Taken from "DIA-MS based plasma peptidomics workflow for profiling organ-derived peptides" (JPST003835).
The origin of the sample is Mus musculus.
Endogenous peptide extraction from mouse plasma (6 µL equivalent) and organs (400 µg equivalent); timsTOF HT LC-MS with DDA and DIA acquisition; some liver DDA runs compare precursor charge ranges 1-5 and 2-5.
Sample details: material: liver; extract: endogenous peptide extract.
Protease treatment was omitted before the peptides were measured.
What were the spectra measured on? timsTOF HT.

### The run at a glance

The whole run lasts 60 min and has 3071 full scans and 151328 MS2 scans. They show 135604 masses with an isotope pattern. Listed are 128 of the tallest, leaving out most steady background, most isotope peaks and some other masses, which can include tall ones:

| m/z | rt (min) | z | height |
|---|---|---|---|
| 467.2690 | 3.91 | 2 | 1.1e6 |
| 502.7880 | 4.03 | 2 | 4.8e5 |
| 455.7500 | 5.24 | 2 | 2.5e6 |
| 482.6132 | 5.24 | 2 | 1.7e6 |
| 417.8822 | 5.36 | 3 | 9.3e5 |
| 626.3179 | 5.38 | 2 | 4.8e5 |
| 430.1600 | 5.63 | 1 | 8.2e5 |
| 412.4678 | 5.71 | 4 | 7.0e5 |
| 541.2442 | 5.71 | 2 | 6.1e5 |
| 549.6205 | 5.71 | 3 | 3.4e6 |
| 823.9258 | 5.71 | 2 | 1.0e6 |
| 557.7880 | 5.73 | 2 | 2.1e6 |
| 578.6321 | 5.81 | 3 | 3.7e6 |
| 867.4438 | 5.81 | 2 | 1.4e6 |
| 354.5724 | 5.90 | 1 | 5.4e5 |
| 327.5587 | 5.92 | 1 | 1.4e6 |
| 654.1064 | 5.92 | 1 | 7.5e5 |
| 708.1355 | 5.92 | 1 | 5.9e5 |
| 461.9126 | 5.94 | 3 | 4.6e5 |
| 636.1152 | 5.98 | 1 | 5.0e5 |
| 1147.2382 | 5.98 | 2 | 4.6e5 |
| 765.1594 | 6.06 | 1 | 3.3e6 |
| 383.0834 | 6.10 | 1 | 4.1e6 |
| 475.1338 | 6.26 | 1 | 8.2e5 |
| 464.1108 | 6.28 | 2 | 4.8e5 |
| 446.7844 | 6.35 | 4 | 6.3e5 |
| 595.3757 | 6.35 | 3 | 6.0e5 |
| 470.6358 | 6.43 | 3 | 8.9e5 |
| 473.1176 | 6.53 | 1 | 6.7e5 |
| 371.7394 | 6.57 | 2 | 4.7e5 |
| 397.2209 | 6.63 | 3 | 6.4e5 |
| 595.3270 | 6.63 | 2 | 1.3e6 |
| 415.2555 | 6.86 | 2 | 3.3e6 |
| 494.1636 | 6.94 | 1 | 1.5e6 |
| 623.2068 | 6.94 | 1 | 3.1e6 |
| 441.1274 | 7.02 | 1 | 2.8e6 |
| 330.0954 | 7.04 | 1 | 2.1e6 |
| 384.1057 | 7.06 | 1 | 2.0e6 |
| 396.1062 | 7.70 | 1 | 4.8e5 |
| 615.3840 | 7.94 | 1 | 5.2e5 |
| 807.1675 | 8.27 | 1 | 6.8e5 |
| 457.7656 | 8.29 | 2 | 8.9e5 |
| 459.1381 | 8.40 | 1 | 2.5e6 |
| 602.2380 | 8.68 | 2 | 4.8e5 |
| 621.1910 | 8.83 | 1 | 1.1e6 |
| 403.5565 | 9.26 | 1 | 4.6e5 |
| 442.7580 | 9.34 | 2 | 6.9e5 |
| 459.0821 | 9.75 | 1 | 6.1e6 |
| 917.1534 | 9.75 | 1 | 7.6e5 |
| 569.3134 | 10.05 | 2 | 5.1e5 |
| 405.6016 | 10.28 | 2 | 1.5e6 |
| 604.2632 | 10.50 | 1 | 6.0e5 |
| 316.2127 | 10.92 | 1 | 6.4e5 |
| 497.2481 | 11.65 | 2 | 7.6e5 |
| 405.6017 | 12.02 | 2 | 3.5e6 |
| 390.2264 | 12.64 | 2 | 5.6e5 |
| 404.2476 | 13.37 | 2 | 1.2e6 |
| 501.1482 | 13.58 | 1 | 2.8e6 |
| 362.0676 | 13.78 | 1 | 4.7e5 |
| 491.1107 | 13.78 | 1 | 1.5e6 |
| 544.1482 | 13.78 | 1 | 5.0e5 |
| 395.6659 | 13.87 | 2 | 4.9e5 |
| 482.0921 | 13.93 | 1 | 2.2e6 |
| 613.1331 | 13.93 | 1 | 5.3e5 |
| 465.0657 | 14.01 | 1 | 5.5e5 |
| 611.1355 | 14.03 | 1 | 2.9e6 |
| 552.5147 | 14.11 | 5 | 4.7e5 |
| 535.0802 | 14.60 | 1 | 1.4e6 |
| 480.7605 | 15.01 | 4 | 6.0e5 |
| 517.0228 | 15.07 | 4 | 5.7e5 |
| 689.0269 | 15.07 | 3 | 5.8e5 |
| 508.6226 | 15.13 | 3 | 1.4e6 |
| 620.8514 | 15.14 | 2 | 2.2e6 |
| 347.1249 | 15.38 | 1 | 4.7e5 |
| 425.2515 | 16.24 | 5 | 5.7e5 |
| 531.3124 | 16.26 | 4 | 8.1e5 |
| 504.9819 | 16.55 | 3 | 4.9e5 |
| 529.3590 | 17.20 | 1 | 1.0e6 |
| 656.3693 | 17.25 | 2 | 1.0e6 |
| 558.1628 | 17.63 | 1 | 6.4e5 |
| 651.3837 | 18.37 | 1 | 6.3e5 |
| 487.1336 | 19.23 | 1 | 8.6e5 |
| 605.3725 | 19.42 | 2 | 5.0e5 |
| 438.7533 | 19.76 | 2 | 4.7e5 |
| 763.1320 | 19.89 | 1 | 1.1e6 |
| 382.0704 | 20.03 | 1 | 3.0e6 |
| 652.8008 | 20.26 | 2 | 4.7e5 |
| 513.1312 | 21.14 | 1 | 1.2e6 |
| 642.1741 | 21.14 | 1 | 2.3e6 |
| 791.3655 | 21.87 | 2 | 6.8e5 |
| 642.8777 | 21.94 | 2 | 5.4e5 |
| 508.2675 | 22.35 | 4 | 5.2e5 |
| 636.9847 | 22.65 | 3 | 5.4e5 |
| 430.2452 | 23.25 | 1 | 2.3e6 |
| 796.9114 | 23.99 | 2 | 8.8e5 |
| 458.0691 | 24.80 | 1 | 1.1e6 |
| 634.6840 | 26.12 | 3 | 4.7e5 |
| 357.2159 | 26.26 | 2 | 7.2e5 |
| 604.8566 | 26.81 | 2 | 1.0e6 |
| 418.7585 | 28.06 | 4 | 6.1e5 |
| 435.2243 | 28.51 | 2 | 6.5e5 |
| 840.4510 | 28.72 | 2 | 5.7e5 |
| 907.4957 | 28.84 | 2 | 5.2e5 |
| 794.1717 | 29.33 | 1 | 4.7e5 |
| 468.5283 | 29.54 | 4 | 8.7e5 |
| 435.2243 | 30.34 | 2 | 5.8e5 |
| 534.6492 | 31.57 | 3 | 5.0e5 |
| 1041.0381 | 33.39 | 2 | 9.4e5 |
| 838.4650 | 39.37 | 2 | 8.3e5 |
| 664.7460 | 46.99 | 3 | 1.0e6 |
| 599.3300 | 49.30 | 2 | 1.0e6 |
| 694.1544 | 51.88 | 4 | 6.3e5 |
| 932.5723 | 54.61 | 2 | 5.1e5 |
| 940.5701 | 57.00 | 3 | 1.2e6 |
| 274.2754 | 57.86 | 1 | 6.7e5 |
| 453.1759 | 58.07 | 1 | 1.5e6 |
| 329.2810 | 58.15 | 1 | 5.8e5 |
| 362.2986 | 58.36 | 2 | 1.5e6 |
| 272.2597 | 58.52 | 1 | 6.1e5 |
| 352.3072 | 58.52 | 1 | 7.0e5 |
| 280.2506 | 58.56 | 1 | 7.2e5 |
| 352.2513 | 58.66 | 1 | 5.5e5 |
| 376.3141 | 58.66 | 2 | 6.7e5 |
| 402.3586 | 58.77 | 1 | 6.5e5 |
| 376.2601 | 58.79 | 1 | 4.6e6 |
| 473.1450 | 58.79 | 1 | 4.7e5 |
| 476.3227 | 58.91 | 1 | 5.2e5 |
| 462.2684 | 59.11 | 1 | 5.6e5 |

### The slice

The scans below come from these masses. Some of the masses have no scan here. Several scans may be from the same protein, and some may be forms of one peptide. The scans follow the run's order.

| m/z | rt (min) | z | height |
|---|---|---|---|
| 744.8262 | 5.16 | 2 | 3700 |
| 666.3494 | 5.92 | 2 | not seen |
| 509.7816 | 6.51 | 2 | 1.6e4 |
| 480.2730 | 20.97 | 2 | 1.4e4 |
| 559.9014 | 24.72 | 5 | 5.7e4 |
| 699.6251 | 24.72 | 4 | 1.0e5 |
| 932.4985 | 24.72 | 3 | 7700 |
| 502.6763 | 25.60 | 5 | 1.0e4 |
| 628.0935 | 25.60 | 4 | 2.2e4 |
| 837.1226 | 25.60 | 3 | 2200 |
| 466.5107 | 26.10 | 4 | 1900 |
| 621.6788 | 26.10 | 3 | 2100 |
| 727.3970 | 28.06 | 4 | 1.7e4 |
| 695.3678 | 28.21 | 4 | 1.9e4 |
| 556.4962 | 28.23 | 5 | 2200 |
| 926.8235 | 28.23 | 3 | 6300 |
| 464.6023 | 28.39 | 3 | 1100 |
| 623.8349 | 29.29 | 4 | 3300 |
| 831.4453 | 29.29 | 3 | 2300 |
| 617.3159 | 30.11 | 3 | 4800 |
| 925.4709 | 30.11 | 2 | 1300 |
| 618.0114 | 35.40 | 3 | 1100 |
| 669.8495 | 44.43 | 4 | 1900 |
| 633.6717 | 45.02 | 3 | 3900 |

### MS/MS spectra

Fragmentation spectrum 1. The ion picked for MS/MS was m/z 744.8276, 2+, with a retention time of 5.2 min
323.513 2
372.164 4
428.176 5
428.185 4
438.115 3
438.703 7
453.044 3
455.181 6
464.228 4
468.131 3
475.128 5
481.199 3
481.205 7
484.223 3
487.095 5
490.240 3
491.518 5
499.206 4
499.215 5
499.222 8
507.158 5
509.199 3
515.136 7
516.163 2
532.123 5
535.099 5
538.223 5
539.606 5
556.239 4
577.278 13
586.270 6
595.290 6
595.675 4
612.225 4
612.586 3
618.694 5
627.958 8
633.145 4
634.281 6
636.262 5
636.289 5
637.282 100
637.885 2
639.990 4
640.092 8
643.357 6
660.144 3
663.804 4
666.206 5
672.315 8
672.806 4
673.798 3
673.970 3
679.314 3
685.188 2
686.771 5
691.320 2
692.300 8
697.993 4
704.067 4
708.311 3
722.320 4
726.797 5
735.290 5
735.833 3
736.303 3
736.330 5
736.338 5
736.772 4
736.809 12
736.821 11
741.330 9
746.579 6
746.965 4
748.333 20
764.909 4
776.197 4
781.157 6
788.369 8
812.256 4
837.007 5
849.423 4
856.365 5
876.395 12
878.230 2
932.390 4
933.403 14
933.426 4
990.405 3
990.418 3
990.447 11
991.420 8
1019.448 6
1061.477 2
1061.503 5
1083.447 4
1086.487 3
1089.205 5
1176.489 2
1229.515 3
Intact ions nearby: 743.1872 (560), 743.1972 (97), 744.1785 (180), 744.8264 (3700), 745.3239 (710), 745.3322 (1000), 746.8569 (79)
Assigned peaks: 577.28 y7, 634.28 y8 +G, 691.32 y9 +G, 748.33 y10 +G, 876.40 y11 +Q, 438.70 y11^2, 933.40 y12 +G, 990.45 y13 +G, 1061.48 y14 +A, 1176.49 y15 +D, 637.28 y16^2 +P, 672.81 y17^2 +A, 428.18 b5, 499.22 b6 +A, 556.24 b7 +G, 741.33 b9 +GQ, 1083.45 b15, 663.80 y17-H2O^2, 692.30 y18-H2O^2, 481.21 b6-H2O, 538.22 b7-H2O, 735.83 p-H2O^2, 736.30 p-NH3^2, 736.33 p-H2O^2 iso1, 736.34 p-H2O^2 iso1
Candidate: SGAPDAGGQGGGGGGGSSR
Reliability: almost certain, 99%
From: ER membrane protein complex subunit 10 (Emc10, Q3TAS6)

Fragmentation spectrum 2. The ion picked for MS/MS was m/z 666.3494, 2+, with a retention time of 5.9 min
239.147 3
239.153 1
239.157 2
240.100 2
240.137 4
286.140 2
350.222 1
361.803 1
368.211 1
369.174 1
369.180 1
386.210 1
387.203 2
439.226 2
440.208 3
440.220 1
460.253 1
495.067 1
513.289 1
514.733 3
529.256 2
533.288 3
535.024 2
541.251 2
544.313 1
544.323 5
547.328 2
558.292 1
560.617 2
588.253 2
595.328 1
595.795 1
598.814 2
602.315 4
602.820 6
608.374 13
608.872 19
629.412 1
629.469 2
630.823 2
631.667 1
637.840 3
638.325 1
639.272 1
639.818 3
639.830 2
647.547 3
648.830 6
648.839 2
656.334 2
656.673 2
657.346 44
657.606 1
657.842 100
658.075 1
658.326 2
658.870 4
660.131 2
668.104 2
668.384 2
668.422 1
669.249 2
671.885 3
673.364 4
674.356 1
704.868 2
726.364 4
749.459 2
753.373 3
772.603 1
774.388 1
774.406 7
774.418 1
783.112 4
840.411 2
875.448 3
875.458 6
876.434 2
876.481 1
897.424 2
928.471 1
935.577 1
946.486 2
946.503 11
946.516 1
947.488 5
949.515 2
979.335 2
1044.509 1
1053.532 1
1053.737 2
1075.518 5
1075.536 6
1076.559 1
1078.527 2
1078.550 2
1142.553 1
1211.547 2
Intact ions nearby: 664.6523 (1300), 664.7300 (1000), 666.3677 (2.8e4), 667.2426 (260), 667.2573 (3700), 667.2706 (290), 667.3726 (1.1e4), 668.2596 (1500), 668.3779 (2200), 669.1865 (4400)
Assigned peaks: 544.32 y4, 673.36 y5 +E, 774.41 y6 +T, 875.46 y7 +T, 946.50 y8 +A, 1075.54 y9 +E, 602.32 y10^2 +K, 386.21 b3 +QKE, 558.29 b5 +AT, 1044.51 b9, 656.33 y5-NH3, 928.47 y8-H2O, 239.15 b2-H2O, 240.14 b2-NH3, 369.17 b3-NH3, 439.23 b4-H2O, 440.21 b4-NH3, 541.25 b5-NH3, 657.35 p-H2O^2, 657.84 p-NH3^2, 602.82 y10^2 iso1
Candidate: QKEATTEQQLR
Reliability: almost certain, 99%
From: Betaine--homocysteine S-methyltransferase 1 (Bhmt, O35490)

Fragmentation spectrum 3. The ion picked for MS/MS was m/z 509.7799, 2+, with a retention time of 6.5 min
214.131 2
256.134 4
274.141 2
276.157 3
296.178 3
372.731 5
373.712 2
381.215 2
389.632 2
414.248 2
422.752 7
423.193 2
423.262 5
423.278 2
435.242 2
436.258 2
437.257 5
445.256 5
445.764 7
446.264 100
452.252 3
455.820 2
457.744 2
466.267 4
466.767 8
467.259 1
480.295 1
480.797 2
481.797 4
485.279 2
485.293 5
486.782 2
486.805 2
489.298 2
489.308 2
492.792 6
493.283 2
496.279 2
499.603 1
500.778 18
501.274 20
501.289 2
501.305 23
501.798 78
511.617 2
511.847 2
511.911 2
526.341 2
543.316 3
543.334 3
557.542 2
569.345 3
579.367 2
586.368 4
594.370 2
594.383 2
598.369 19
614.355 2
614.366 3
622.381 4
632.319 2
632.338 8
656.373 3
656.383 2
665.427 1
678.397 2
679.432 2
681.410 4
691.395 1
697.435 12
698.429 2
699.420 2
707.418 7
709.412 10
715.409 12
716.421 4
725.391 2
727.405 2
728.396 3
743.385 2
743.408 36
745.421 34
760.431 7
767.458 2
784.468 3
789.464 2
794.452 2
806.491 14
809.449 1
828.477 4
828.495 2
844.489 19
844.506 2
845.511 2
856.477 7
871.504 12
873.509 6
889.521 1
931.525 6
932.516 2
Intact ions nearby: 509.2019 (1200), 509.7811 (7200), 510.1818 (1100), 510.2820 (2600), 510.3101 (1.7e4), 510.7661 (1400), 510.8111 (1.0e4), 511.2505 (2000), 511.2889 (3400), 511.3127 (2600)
Assigned peaks: 276.16 y2 +KE, 632.34 y5 +RAE, 745.42 y6 +L, 844.49 y7 +V, 422.75 y7^2, 931.53 y8 +S, 466.27 y8^2, 274.14 b3 +SSV, 614.37 b6 +LRA, 743.41 b7 +E, 871.50 b8 +K, 436.26 b8^2, 728.40 y6-NH3, 256.13 b3-H2O, 725.39 b7-H2O, 586.37 a6, 715.41 a7, 500.78 p-H2O^2, 501.27 p-NH3^2
Candidate: SSVLRAEKE
Reliability: almost certain, 99%
From: Aromatic-L-amino-acid decarboxylase (Ddc, O88533)

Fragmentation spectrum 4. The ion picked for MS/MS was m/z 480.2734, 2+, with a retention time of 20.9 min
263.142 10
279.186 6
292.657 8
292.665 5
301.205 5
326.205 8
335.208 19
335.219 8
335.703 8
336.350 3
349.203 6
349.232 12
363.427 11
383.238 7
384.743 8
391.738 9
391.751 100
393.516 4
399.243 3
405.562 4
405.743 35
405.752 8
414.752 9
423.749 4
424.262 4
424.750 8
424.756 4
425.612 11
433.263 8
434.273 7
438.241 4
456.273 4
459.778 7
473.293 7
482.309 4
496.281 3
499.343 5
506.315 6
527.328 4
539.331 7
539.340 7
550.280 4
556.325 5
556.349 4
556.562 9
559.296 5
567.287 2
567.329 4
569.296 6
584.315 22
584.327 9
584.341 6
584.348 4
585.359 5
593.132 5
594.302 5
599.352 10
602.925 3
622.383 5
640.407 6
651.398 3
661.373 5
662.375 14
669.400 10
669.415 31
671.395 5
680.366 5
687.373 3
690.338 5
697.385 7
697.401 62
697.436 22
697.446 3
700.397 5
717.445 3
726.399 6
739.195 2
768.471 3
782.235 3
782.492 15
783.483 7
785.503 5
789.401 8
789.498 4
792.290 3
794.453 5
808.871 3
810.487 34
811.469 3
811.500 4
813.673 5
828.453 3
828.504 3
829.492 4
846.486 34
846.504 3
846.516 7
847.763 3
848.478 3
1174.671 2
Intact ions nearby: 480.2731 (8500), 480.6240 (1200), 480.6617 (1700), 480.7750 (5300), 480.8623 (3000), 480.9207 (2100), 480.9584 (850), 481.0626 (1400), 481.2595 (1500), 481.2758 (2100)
Assigned peaks: 263.14 y2 +LM, 661.37 y5 +REL, 846.49 y7 +GK, 423.75 y7^2, 584.32 b5, 292.67 b5^2, 697.40 b6 +L, 349.20 b6^2, 810.49 b7 +L, 405.74 b7^2, 438.24 b4-NH3, 567.29 b5-NH3, 680.37 b6-NH3, 669.40 a6, 782.49 a7, 527.33 int KREL
Candidate: (ac)-AGKRELLM
Reliability: highly likely, 95%
From: 2-aminomuconic semialdehyde dehydrogenase (Aldh8a1, Q8BH00)

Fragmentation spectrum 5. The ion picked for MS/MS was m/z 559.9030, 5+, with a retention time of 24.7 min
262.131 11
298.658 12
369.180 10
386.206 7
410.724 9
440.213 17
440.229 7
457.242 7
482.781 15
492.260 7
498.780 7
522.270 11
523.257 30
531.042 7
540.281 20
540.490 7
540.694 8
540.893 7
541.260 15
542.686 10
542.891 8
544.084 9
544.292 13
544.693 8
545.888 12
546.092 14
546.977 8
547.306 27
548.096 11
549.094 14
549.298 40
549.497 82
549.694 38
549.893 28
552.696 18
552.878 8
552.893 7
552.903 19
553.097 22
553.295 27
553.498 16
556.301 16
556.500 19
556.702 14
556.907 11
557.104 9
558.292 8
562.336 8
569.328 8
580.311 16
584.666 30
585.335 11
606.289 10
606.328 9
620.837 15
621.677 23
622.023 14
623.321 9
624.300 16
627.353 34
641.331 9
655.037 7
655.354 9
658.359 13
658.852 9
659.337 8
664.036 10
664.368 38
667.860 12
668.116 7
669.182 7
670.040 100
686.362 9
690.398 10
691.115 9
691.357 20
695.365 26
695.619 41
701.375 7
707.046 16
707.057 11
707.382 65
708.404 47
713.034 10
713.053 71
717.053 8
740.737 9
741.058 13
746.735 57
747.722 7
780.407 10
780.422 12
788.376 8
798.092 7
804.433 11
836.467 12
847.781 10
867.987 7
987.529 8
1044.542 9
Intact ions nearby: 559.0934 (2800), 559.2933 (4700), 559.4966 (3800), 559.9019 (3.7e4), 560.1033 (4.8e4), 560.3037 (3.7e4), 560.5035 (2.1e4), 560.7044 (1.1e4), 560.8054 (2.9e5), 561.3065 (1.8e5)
Assigned peaks: 580.31 y5, 708.40 y6 +K, 836.47 y7 +Q, 482.78 y8^2 +K, 547.31 y9^2 +E, 620.84 y10^2 +F, 546.98 y13^3 +REL, 584.67 y14^3 +L, 627.35 y15^3 +Q, 670.04 y16^3 +Q, 713.05 y17^3 +E, 746.74 y18^3 +T, 780.42 y19^3 +T, 386.21 b3 +QKE, 457.24 b4 +A, 558.29 b5 +T, 659.34 b6 +T, 788.38 b7 +E, 1044.54 b17^2, 690.40 y6-H2O, 867.99 y14-NH3^2, 369.18 b3-NH3, 440.21 b4-NH3, 540.28 b5-H2O, 541.26 b5-NH3, 641.33 b6-H2O, 556.30 p-H2O^5, 556.50 p-NH3^5, 556.70 p-NH3^5 iso1, 556.91 p-NH3^5 iso2, 557.10 p-NH3^5 iso3
Candidate: QKEATTEQQLRELFEKQKFKSAQ
Reliability: almost certain, 99%
From: Betaine--homocysteine S-methyltransferase 1 (Bhmt, O35490)

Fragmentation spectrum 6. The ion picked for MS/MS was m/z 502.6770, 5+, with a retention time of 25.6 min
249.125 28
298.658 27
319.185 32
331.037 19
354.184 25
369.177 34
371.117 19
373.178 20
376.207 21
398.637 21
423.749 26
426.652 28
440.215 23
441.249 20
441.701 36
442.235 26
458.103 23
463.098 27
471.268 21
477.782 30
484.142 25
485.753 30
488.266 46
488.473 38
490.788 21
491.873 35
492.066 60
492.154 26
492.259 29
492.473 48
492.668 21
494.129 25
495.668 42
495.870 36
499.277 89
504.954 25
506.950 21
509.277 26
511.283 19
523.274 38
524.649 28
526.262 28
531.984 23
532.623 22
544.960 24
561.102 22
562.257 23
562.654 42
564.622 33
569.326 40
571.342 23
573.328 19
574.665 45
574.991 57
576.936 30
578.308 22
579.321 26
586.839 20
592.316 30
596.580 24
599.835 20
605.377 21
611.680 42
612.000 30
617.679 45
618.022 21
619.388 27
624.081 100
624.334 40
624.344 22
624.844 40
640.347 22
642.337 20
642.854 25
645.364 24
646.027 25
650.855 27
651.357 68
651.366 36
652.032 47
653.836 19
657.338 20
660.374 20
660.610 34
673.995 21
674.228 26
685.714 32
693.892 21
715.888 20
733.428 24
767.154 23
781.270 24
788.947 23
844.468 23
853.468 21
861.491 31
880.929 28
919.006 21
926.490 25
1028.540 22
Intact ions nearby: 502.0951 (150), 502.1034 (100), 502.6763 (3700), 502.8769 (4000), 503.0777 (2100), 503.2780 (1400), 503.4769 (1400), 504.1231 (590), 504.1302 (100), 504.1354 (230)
Compared with scan 5, this peptide measures about 286.13 Da lighter. Moved by the same mass, divided by the ion's charge: that scan's y10^2 to 477.78 (y7^2 here), y15^3 to 531.98 (y12^3 here), y16^3 to 574.67 (y13^3 here), y17^3 to 617.68 (y14^3 here), y18^3 to 651.36 (y15^3 here).
Assigned peaks: 477.78 y7^2, 733.43 y11^2, 531.98 y12^3 +Q, 861.49 y13^2 +Q, 574.67 y13^3, 617.68 y14^3 +E, 651.36 y15^3 +T, 657.34 b11^2, 788.95 y12-NH3^2, 369.18 b3-NH3, 440.22 b4-NH3, 499.28 p-NH3^5
Candidate: QKEATTEQQLRELFEKQKFK
Reliability: highly likely, 90%
From: Betaine--homocysteine S-methyltransferase 1 (Bhmt, O35490)

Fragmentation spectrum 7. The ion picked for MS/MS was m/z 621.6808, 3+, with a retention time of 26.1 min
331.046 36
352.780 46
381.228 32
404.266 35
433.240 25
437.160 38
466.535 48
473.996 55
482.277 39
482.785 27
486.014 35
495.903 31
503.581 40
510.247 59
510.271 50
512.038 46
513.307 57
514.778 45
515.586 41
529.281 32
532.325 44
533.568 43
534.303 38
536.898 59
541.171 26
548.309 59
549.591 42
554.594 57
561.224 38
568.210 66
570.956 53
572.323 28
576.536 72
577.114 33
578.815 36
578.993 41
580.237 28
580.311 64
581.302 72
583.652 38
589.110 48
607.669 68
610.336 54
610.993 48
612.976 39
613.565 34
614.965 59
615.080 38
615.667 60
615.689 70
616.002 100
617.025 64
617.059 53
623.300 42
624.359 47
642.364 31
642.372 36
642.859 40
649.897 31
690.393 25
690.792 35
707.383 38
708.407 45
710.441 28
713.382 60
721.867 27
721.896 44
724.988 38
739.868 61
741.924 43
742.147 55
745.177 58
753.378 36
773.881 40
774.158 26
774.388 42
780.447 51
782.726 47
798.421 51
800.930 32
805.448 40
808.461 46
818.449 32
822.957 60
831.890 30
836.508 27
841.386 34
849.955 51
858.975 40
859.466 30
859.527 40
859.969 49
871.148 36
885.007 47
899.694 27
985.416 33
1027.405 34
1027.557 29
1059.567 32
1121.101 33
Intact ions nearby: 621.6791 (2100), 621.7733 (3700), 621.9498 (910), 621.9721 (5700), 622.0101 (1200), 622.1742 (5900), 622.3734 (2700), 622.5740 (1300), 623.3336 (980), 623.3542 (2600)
Relative to scan 5, this peptide measures about 932.46 Da lighter. Shared peaks include scan 5's y5, y6 and y8^2.
Assigned peaks: 433.24 y4, 580.31 y5 +F, 708.41 y6 +K, 482.79 y8^2 +KQ, 381.23 b3 +(pyro)-QLR, 510.27 b4 +E, 1027.56 b8, 642.36 b10^2 +QK, 858.98 b14^2, 690.39 y6-H2O, 818.45 y7-H2O, 707.38 b11-NH3^2, 849.96 b14-H2O^2, 482.28 a4, 615.67 p-H2O^3, 616.00 p-NH3^3
Candidate: (pyro)-QLRELFEKQKFKSAQ
Reliability: highly likely, 90%
From: Betaine--homocysteine S-methyltransferase 1 (Bhmt, O35490)

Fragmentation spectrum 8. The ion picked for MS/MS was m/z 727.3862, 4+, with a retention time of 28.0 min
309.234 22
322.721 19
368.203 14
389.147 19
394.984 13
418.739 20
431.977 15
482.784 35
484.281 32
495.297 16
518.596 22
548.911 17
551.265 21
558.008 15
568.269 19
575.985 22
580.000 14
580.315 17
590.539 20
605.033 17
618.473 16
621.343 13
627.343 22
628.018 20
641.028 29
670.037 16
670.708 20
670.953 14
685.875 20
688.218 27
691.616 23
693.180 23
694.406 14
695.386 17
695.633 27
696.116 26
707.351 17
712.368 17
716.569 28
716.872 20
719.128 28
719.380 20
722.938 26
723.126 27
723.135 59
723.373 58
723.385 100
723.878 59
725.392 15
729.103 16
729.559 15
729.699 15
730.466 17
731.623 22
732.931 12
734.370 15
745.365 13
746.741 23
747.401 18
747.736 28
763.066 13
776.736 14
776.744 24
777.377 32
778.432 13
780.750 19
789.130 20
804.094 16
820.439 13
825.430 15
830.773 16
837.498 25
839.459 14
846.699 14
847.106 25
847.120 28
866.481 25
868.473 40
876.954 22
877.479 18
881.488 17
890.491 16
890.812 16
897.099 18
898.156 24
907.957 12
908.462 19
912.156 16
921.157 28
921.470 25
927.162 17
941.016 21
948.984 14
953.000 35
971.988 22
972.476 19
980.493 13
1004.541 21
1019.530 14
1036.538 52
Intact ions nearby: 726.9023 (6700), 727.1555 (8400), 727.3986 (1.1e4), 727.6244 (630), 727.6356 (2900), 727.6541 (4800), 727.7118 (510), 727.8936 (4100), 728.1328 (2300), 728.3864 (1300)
Against scan 5, the neutral mass is about 111.04 Da heavier. Shared peaks include that scan's y5, y8^2, y15^3, y16^3 and y18^3. Moved by the same mass: that scan's b4 to 568.27 (b5 here).
Assigned peaks: 580.32 y5, 418.74 y7^2 +QK, 482.78 y8^2 +K, 627.34 y15^3, 1004.54 y16^2 +Q, 670.04 y16^3, 746.74 y18^3 +TE, 804.09 y20^3 +AT, 847.11 y21^3 +E, 568.27 b5, 777.38 b13^2, 518.60 b13^3, 971.99 b16^2 +LFE, 825.43 b20^3, 723.13 p-NH3^4, 723.37 p-NH3^4 iso1
Candidate: (pyro)-QQKEATTEQQLRELFEKQKFKSAQ
Reliability: highly likely, 90%
From: Betaine--homocysteine S-methyltransferase 1 (Bhmt, O35490)

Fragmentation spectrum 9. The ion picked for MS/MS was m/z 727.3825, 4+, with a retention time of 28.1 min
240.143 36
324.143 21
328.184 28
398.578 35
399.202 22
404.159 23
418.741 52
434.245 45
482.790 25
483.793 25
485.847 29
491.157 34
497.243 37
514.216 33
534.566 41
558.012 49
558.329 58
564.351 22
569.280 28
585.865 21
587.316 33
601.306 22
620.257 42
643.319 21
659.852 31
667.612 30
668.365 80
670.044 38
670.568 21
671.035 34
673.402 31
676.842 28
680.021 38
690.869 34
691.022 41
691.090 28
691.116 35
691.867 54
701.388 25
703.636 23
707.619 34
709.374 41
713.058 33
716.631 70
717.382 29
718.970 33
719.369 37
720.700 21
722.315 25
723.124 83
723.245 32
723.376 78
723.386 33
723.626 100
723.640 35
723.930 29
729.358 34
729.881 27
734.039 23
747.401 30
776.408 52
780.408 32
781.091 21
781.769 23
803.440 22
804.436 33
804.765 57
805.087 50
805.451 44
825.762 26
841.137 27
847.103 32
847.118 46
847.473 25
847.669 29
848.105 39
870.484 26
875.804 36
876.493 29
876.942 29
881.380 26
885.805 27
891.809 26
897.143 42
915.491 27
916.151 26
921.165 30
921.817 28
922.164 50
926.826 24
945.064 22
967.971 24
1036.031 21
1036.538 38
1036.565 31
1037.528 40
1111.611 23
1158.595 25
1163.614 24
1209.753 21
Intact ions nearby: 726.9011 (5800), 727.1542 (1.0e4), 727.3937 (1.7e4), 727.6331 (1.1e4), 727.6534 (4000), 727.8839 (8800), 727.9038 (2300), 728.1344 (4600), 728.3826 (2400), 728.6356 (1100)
Same precursor as scan 8 and at about the same time. The peaks in common include that scan's y7^2, y8^2, y16^3 and y21^3.
Assigned peaks: 418.74 y7^2, 482.79 y8^2 +K, 876.49 y14^2, 670.04 y16^3 +QQ, 713.06 y17^3 +E, 780.41 y19^3 +TT, 847.10 y21^3 +EA, 667.61 y22^4 +K, 497.24 b4, 1036.03 b17^2, 691.02 b17^3, 776.41 b19^3 +QK, 897.14 b22^3 +FKS, 668.37 y11-H2O^2, 723.12 p-NH3^4, 723.38 p-NH3^4 iso1, 723.63 p-NH3^4 iso2, 1036.54 b17^2 iso1
Candidate: (pyro)-QQKEATTEQQLRELFEKQKFKSAQ
Reliability: highly likely, 90%
From: Betaine--homocysteine S-methyltransferase 1 (Bhmt, O35490)

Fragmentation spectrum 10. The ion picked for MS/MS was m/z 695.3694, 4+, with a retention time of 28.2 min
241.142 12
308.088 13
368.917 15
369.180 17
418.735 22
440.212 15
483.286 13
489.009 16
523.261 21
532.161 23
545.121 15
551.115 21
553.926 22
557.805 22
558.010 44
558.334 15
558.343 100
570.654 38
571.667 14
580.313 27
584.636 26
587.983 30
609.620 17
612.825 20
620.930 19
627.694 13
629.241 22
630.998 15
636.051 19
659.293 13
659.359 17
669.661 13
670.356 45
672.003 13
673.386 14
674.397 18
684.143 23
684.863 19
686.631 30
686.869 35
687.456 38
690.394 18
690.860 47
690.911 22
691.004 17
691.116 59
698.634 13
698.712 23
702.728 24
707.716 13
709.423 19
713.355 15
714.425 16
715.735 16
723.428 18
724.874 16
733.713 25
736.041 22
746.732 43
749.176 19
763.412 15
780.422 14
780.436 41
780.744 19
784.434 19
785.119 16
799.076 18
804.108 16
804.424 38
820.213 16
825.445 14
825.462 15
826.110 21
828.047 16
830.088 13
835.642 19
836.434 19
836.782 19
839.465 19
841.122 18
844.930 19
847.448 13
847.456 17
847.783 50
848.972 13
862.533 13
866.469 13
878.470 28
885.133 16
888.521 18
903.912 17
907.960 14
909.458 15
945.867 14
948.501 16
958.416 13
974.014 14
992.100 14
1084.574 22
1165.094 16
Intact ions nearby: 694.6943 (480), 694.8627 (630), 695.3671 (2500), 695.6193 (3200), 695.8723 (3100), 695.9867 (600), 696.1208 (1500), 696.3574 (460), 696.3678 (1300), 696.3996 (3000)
Compared with scan 5, this peptide measures about 17.03 Da lighter. Shared peaks include scan 5's y5, y18^3 and y19^3. Moved by the same mass: scan 5's b3 to 369.18, b4 to 440.21.
Assigned peaks: 580.31 y5, 418.74 y7^2 +QK, 746.73 y18^3, 780.42 y19^3 +T, 804.11 y20^3 +A, 369.18 b3 +(pyro)-QKE, 440.21 b4 +A, 713.36 b12^2, 907.96 b15^2 +LFE, 733.71 b18^3 +KQK, 825.45 b20^3 +FK, 690.39 y6-H2O, 523.26 b5-H2O, 1165.09 b19-NH3^2, 690.86 p-H2O^4, 691.12 p-NH3^4
Candidate: (pyro)-QKEATTEQQLRELFEKQKFKSAQ
Reliability: highly likely, 90%
From: Betaine--homocysteine S-methyltransferase 1 (Bhmt, O35490)

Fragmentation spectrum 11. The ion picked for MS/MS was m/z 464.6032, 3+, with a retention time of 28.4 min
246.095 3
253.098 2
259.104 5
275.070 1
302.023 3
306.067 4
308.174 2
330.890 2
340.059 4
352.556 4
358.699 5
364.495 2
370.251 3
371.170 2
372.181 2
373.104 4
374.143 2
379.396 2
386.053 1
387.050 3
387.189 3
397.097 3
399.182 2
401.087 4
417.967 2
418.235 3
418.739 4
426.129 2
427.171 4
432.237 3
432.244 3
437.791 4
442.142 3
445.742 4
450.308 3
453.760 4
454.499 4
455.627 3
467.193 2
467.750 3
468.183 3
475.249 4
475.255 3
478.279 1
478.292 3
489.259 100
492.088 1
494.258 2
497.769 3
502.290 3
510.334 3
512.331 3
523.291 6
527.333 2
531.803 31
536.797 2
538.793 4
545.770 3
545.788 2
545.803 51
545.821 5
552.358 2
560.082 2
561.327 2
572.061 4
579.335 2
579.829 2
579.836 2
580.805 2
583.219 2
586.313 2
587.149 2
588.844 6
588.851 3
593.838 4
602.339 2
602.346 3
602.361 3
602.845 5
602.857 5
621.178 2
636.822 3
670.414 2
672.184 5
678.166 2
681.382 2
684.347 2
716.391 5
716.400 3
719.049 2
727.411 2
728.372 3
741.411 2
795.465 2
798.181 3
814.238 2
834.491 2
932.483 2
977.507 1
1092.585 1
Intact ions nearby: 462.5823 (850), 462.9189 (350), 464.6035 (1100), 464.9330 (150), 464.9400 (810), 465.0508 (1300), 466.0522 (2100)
Assigned peaks: 478.29 b4, 579.34 b5 +T, 716.39 b6 +H, 358.70 b6^2, 432.24 b7^2 +F, 977.51 b8 +N, 489.26 b8^2, 545.80 b9^2 +L, 602.34 b10^2 +L, 561.33 b5-H2O, 536.80 b9-H2O^2, 593.84 b10-NH3^2
Candidate: RHLATHFNLLIG
Reliability: almost certain, 99%
From: Liprin-beta-1 (Ppfibp1, Q8C8U0)

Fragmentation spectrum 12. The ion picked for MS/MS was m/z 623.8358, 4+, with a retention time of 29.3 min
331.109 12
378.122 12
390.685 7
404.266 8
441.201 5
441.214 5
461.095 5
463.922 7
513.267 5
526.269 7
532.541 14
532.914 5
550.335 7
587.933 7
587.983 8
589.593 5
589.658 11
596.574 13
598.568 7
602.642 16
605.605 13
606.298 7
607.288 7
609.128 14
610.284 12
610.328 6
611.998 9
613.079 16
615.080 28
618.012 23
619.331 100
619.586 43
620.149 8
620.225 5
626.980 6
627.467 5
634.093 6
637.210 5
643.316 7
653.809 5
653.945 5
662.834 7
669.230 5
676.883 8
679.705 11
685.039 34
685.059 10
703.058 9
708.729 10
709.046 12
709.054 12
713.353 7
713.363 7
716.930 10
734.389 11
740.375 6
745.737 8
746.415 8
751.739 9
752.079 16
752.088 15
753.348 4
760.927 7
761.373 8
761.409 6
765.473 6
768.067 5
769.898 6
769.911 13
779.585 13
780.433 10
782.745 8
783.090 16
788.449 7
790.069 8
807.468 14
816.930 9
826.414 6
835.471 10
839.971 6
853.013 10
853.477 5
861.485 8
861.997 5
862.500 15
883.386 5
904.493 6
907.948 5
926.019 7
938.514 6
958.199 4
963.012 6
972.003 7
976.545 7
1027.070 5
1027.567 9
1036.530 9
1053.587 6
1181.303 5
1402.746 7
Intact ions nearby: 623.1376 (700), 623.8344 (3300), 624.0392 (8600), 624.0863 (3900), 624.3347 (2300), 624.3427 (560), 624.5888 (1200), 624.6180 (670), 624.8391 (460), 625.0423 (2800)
Compared with scan 10, the neutral mass is about 286.13 Da lighter. Recurring here: that scan's b12^2 and b15^2. Moved by the same mass, divided by the ion's charge: that scan's y19^3 to 685.04 (y16^3 here), y20^3 to 708.73 (y17^3 here).
Assigned peaks: 550.34 y4, 807.47 y6 +EK, 676.88 y10^2, 861.49 y13^2 +QQL, 926.02 y14^2 +E, 976.55 y15^2 +T, 1027.07 y16^2 +T, 685.04 y16^3, 708.73 y17^3 +A, 751.74 y18^3 +E, 713.35 b12^2, 769.90 b13^2 +L, 907.95 b15^2 +FE, 972.00 b16^2 +K, 782.75 b19^3 +QKF, 404.27 y3-H2O, 788.45 y12-H2O^2, 1053.59 y17-H2O^2, 753.35 b7-H2O, 441.20 b8-H2O^2, 761.37 b13-NH3^2, 963.01 b16-H2O^2, 619.33 p-H2O^4, 619.59 p-NH3^4, 752.08 y18^3 iso1, 1027.57 y16^2 iso1
Candidate: (pyro)-QKEATTEQQLRELFEKQKFK
Reliability: almost certain, 99%
From: Betaine--homocysteine S-methyltransferase 1 (Bhmt, O35490)

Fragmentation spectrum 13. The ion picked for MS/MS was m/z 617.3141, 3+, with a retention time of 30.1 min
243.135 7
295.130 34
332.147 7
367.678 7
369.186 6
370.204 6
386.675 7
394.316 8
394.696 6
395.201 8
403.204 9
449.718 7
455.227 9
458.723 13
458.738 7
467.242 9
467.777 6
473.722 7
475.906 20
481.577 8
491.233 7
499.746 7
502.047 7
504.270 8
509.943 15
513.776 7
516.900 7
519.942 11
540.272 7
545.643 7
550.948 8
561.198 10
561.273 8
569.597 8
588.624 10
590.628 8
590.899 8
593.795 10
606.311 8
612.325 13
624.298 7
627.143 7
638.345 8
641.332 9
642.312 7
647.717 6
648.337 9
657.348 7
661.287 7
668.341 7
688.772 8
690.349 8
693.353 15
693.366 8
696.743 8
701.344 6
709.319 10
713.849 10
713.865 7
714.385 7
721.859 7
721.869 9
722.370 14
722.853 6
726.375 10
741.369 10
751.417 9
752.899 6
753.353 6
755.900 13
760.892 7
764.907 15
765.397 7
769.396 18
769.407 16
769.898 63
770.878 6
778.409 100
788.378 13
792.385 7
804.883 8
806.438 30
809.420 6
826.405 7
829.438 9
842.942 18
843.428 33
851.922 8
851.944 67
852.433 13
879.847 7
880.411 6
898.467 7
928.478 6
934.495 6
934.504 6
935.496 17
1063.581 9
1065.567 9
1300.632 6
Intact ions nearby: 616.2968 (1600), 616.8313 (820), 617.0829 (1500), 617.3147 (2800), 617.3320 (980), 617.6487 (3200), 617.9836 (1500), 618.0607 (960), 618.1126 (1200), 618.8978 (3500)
Assigned peaks: 295.13 y2 +FE, 693.35 y5 +REL, 806.44 y6 +L, 934.50 y7 +Q, 788.38 b7, 394.70 b7^2, 458.72 b8^2 +Q, 657.35 b11^2 +QLR, 721.87 b12^2 +E, 778.41 b13^2 +L, 851.94 b14^2 +F, 852.43 y14-H2O^2, 540.27 b5-H2O, 641.33 b6-H2O, 642.31 b6-NH3, 449.72 b8-H2O^2, 648.34 b11-H2O^2, 769.41 b13-H2O^2, 769.90 b13-NH3^2, 842.94 b14-H2O^2, 843.43 b14-NH3^2, 243.14 int EL, 332.15 int TTE, 722.37 b12^2 iso1
Candidate: QKEATTEQQLRELFE
Reliability: almost certain, 99%
From: Betaine--homocysteine S-methyltransferase 1 (Bhmt, O35490)

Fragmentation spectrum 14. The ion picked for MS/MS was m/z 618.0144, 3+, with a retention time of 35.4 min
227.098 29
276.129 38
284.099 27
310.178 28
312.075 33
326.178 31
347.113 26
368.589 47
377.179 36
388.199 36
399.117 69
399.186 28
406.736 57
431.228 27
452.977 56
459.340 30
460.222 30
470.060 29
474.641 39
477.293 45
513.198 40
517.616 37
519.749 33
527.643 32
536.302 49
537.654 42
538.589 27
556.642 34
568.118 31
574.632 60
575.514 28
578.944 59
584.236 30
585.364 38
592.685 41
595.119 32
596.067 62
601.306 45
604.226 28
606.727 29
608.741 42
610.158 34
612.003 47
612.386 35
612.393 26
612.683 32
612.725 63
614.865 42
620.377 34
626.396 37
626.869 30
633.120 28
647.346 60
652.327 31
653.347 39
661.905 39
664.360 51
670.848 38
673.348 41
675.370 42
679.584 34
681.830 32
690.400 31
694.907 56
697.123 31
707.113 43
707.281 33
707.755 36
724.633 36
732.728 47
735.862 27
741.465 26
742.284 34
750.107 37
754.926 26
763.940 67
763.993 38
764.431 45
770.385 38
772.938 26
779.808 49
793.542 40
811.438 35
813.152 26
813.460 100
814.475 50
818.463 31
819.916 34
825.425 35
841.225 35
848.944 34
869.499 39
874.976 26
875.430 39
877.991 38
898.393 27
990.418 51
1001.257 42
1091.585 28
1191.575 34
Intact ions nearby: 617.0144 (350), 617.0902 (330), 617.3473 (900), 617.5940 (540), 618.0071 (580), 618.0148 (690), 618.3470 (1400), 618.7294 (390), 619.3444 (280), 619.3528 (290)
Assigned peaks: 310.18 y2 +YK, 690.40 y12^2, 763.94 y13^2 +F, 813.46 y14^2 +V, 877.99 y15^2 +E, 227.10 b2 +PE, 601.31 b5 +VFQ, 754.93 y13-H2O^2, 612.00 p-H2O^3
Candidate: PEVFQTVSDGLKKLYK
Reliability: highly likely, 90%
From: EH domain-containing protein 3 (Ehd3, Q9QXY6)

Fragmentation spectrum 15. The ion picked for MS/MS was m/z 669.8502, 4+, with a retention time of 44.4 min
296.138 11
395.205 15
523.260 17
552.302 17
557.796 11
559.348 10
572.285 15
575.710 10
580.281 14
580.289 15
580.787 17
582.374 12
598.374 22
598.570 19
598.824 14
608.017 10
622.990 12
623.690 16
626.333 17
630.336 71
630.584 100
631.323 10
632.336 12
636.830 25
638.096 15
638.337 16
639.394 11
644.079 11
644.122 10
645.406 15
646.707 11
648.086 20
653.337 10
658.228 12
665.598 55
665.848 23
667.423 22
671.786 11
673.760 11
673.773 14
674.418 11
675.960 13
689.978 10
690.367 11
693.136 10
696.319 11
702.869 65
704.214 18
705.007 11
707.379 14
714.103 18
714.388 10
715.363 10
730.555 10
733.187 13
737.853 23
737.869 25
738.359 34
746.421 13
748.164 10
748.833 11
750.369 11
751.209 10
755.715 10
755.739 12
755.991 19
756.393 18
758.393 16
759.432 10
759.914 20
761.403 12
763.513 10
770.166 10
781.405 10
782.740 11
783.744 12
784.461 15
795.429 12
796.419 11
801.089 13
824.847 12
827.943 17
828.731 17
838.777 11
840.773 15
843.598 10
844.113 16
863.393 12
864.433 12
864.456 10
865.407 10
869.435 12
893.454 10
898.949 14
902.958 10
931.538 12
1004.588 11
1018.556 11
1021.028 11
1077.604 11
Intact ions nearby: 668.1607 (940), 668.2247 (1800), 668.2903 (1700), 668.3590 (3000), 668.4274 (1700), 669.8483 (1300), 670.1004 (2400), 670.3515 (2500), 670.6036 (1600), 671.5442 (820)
Assigned peaks: 632.34 y5, 931.54 y8 +SVL, 1018.56 y9 +S, 702.87 y13^2, 827.94 y15^2 +HI, 552.30 y15^3, 1021.03 y18^2 +AWE, 761.40 y20^3 +QL, 630.34 y22^4 +HV, 296.14 b3 +SAH, 395.21 b4 +V, 523.26 b5 +Q, 707.38 b7 +LA, 893.45 b8 +W, 580.29 b10^2 +EH, 636.83 b11^2 +I, 737.85 b13^2 +SD, 801.09 b22^3, 690.37 b7-NH3, 864.43 b16-H2O^2, 665.60 p-NH3^4, 580.79 b10^2 iso1, 630.58 y22^4 iso1, 665.85 p-NH3^4 iso1, 738.36 b13^2 iso1
Candidate: SAHVQLAWEHISDLASSVLRAEKE
Reliability: almost certain, 99%
From: Aromatic-L-amino-acid decarboxylase (Ddc, O88533)

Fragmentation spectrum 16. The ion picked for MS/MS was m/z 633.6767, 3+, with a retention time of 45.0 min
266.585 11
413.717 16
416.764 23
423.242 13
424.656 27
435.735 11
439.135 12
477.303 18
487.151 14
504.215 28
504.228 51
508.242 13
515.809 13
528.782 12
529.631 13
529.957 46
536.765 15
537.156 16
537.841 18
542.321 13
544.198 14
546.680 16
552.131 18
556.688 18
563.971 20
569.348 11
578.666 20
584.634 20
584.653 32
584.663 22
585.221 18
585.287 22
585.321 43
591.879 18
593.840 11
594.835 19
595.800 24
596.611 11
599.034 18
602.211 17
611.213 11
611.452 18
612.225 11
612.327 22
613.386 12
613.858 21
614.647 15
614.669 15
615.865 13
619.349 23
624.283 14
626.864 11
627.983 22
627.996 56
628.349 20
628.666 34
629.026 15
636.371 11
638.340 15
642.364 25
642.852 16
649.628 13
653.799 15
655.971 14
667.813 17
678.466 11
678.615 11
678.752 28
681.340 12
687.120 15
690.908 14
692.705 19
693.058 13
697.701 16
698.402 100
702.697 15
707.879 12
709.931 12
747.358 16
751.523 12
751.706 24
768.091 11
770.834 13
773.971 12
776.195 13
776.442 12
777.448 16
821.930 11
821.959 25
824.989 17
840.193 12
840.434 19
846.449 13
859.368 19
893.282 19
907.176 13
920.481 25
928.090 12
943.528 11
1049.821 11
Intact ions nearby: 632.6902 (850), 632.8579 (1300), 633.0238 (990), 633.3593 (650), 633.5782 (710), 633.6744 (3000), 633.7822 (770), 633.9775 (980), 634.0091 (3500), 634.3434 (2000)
Assigned peaks: 698.40 y11^2, 504.23 b4, 435.74 b7^2 +IPR, 528.78 b9^2 +SV, 585.32 b10^2 +L, 413.72 y6-NH3^2, 628.00 p-NH3^3
Candidate: RTMDIPRSVLNFRFF
Reliability: highly likely, 90%
From: 2-aminomuconic semialdehyde dehydrogenase (Aldh8a1, Q8BH00)

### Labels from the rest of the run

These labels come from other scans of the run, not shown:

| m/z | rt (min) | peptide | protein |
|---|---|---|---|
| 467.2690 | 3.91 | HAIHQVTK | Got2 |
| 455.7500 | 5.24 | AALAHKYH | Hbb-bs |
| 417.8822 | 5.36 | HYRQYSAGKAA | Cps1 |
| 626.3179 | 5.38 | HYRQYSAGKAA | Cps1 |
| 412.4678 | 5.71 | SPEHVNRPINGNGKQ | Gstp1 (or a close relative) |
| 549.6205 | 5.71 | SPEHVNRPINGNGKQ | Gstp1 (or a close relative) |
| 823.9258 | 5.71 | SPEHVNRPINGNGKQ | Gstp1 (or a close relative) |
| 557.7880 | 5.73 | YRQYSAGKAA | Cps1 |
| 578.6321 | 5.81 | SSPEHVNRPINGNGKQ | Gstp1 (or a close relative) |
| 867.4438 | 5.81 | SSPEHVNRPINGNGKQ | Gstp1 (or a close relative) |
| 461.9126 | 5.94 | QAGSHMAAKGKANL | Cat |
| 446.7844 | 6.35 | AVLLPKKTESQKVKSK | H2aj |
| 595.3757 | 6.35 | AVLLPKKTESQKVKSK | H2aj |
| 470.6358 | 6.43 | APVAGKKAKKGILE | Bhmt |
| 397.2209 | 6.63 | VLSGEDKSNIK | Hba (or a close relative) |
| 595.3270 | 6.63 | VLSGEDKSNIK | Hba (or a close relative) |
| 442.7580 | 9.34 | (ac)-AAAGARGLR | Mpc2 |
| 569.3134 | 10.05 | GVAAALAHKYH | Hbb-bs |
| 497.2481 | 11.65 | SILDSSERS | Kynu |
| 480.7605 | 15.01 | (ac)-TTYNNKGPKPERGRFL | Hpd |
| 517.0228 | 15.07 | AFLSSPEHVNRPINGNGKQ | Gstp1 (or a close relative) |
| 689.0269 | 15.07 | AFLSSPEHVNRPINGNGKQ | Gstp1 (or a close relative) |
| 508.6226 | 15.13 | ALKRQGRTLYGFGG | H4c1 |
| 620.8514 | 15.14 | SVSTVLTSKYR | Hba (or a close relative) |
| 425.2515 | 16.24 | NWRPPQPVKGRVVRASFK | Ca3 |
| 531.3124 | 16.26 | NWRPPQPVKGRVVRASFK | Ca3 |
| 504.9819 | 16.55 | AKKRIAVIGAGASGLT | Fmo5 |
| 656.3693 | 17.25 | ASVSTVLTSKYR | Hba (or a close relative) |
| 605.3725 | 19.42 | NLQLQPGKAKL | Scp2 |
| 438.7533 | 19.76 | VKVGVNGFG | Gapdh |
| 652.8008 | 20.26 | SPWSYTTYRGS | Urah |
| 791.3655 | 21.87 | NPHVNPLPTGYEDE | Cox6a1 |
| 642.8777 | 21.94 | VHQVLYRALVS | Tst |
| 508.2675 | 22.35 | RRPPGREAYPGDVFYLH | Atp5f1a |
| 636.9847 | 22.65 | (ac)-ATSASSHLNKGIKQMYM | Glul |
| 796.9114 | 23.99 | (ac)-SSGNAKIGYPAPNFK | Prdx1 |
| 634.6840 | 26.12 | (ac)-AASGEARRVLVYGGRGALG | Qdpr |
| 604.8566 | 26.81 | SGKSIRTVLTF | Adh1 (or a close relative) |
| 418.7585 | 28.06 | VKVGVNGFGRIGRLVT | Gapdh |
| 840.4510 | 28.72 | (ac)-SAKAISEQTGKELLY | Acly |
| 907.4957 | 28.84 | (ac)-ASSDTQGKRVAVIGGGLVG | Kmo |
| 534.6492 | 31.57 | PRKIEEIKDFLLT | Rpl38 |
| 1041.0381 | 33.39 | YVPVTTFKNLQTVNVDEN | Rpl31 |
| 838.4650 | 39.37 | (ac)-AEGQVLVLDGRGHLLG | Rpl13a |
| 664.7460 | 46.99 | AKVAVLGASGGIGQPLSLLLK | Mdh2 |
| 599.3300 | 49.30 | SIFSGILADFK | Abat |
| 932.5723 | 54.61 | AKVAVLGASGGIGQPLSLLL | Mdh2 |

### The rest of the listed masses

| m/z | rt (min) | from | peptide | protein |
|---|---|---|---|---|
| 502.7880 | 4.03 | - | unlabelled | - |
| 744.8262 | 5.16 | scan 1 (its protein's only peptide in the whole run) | SGAPDAGGQGGGGGGGSSR | Emc10 (rests on one peptide) |
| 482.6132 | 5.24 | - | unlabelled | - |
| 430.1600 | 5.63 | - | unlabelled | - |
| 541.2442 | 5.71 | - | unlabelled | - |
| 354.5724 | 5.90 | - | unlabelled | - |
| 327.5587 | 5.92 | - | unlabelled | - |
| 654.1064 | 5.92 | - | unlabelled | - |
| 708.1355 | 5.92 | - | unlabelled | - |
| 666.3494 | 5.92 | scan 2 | QKEATTEQQLR | Bhmt |
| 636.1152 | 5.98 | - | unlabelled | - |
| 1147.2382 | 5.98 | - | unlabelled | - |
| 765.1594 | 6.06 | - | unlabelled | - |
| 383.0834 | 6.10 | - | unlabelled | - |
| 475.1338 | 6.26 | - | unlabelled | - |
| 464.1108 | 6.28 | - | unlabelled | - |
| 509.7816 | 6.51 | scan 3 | SSVLRAEKE | Ddc |
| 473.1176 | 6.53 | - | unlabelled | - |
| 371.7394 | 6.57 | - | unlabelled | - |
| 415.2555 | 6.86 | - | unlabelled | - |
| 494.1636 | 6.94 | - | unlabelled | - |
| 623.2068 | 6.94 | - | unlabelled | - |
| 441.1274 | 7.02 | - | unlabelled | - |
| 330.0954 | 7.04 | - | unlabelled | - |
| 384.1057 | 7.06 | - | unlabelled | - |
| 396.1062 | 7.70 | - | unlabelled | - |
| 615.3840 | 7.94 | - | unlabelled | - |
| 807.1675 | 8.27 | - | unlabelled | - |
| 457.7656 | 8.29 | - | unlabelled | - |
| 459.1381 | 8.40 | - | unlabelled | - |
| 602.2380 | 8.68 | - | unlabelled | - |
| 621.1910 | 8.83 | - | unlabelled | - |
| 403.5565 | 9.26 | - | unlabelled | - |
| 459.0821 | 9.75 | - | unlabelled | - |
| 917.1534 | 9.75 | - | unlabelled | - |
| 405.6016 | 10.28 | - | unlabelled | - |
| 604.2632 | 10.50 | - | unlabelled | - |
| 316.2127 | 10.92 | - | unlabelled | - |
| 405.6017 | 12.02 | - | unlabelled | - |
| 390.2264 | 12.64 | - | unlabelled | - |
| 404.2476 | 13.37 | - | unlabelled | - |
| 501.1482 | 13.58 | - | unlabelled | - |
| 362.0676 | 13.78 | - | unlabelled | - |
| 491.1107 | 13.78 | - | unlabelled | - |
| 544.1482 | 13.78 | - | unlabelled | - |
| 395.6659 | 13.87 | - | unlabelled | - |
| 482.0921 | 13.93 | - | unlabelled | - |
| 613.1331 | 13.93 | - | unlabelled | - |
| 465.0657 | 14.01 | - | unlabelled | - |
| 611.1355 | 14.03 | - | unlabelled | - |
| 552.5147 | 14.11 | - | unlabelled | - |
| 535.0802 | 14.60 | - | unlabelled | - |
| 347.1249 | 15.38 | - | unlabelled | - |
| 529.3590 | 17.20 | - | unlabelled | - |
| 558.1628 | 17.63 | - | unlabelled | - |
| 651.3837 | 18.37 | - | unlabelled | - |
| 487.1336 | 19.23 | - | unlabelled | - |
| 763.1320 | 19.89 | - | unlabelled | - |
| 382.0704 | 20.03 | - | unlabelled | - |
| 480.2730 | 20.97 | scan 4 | (ac)-AGKRELLM | Aldh8a1 |
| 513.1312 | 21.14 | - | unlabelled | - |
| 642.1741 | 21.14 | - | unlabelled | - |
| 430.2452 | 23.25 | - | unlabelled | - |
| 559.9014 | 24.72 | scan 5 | QKEATTEQQLRELFEKQKFKSAQ | Bhmt |
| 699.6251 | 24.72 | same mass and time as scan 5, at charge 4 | QKEATTEQQLRELFEKQKFKSAQ | Bhmt |
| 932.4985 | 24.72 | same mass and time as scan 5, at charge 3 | QKEATTEQQLRELFEKQKFKSAQ | Bhmt |
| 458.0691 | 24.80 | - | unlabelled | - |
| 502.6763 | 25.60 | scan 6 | QKEATTEQQLRELFEKQKFK | Bhmt |
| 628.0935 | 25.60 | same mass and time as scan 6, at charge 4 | QKEATTEQQLRELFEKQKFK | Bhmt |
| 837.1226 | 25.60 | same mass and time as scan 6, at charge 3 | QKEATTEQQLRELFEKQKFK | Bhmt |
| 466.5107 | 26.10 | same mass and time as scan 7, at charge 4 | (pyro)-QLRELFEKQKFKSAQ | Bhmt |
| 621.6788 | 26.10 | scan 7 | (pyro)-QLRELFEKQKFKSAQ | Bhmt |
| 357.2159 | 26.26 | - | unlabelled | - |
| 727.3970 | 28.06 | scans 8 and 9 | (pyro)-QQKEATTEQQLRELFEKQKFKSAQ | Bhmt |
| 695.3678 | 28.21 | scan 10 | (pyro)-QKEATTEQQLRELFEKQKFKSAQ | Bhmt |
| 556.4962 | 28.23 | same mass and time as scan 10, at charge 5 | (pyro)-QKEATTEQQLRELFEKQKFKSAQ | Bhmt |
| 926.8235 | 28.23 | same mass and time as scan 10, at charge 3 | (pyro)-QKEATTEQQLRELFEKQKFKSAQ | Bhmt |
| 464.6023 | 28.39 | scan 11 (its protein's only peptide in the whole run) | RHLATHFNLLIG | Ppfibp1 (rests on one peptide) |
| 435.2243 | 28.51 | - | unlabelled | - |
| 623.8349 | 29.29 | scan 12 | (pyro)-QKEATTEQQLRELFEKQKFK | Bhmt |
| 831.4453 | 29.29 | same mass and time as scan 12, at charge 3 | (pyro)-QKEATTEQQLRELFEKQKFK | Bhmt |
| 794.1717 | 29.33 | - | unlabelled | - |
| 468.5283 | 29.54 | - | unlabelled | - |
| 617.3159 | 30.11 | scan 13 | QKEATTEQQLRELFE | Bhmt |
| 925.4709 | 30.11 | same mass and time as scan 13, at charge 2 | QKEATTEQQLRELFE | Bhmt |
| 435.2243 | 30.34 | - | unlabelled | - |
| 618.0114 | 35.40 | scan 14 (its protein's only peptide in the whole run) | PEVFQTVSDGLKKLYK | Ehd3 (rests on one peptide) |
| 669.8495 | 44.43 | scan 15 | SAHVQLAWEHISDLASSVLRAEKE | Ddc |
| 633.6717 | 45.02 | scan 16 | RTMDIPRSVLNFRFF | Aldh8a1 |
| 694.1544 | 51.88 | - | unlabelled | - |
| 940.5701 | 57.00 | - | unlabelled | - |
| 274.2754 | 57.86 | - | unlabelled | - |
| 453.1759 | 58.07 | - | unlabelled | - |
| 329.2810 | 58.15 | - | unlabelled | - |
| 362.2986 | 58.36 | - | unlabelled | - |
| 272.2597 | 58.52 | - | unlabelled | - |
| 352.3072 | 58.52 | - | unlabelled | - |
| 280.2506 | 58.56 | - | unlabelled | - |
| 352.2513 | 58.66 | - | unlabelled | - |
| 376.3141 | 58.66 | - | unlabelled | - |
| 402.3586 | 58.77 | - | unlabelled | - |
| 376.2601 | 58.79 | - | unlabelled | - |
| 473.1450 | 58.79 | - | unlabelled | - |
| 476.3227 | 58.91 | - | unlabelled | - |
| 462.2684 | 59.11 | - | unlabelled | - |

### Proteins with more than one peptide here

- Scans 2, 5, 6, 7, 8, 9, 10, 12 and 13: 6 peptides of Betaine--homocysteine S-methyltransferase 1 (Bhmt, O35490). These scans cover residues 384-407 of its 407 residues.
- Scans 3 and 15: 2 peptides of Aromatic-L-amino-acid decarboxylase (Ddc, O88533). These scans cover residues 457-480 of its 480 residues.
- Scans 4 and 16: 2 peptides of 2-aminomuconic semialdehyde dehydrogenase (Aldh8a1, Q8BH00). These scans cover residues 2-9 and 103-117 of its 487 residues.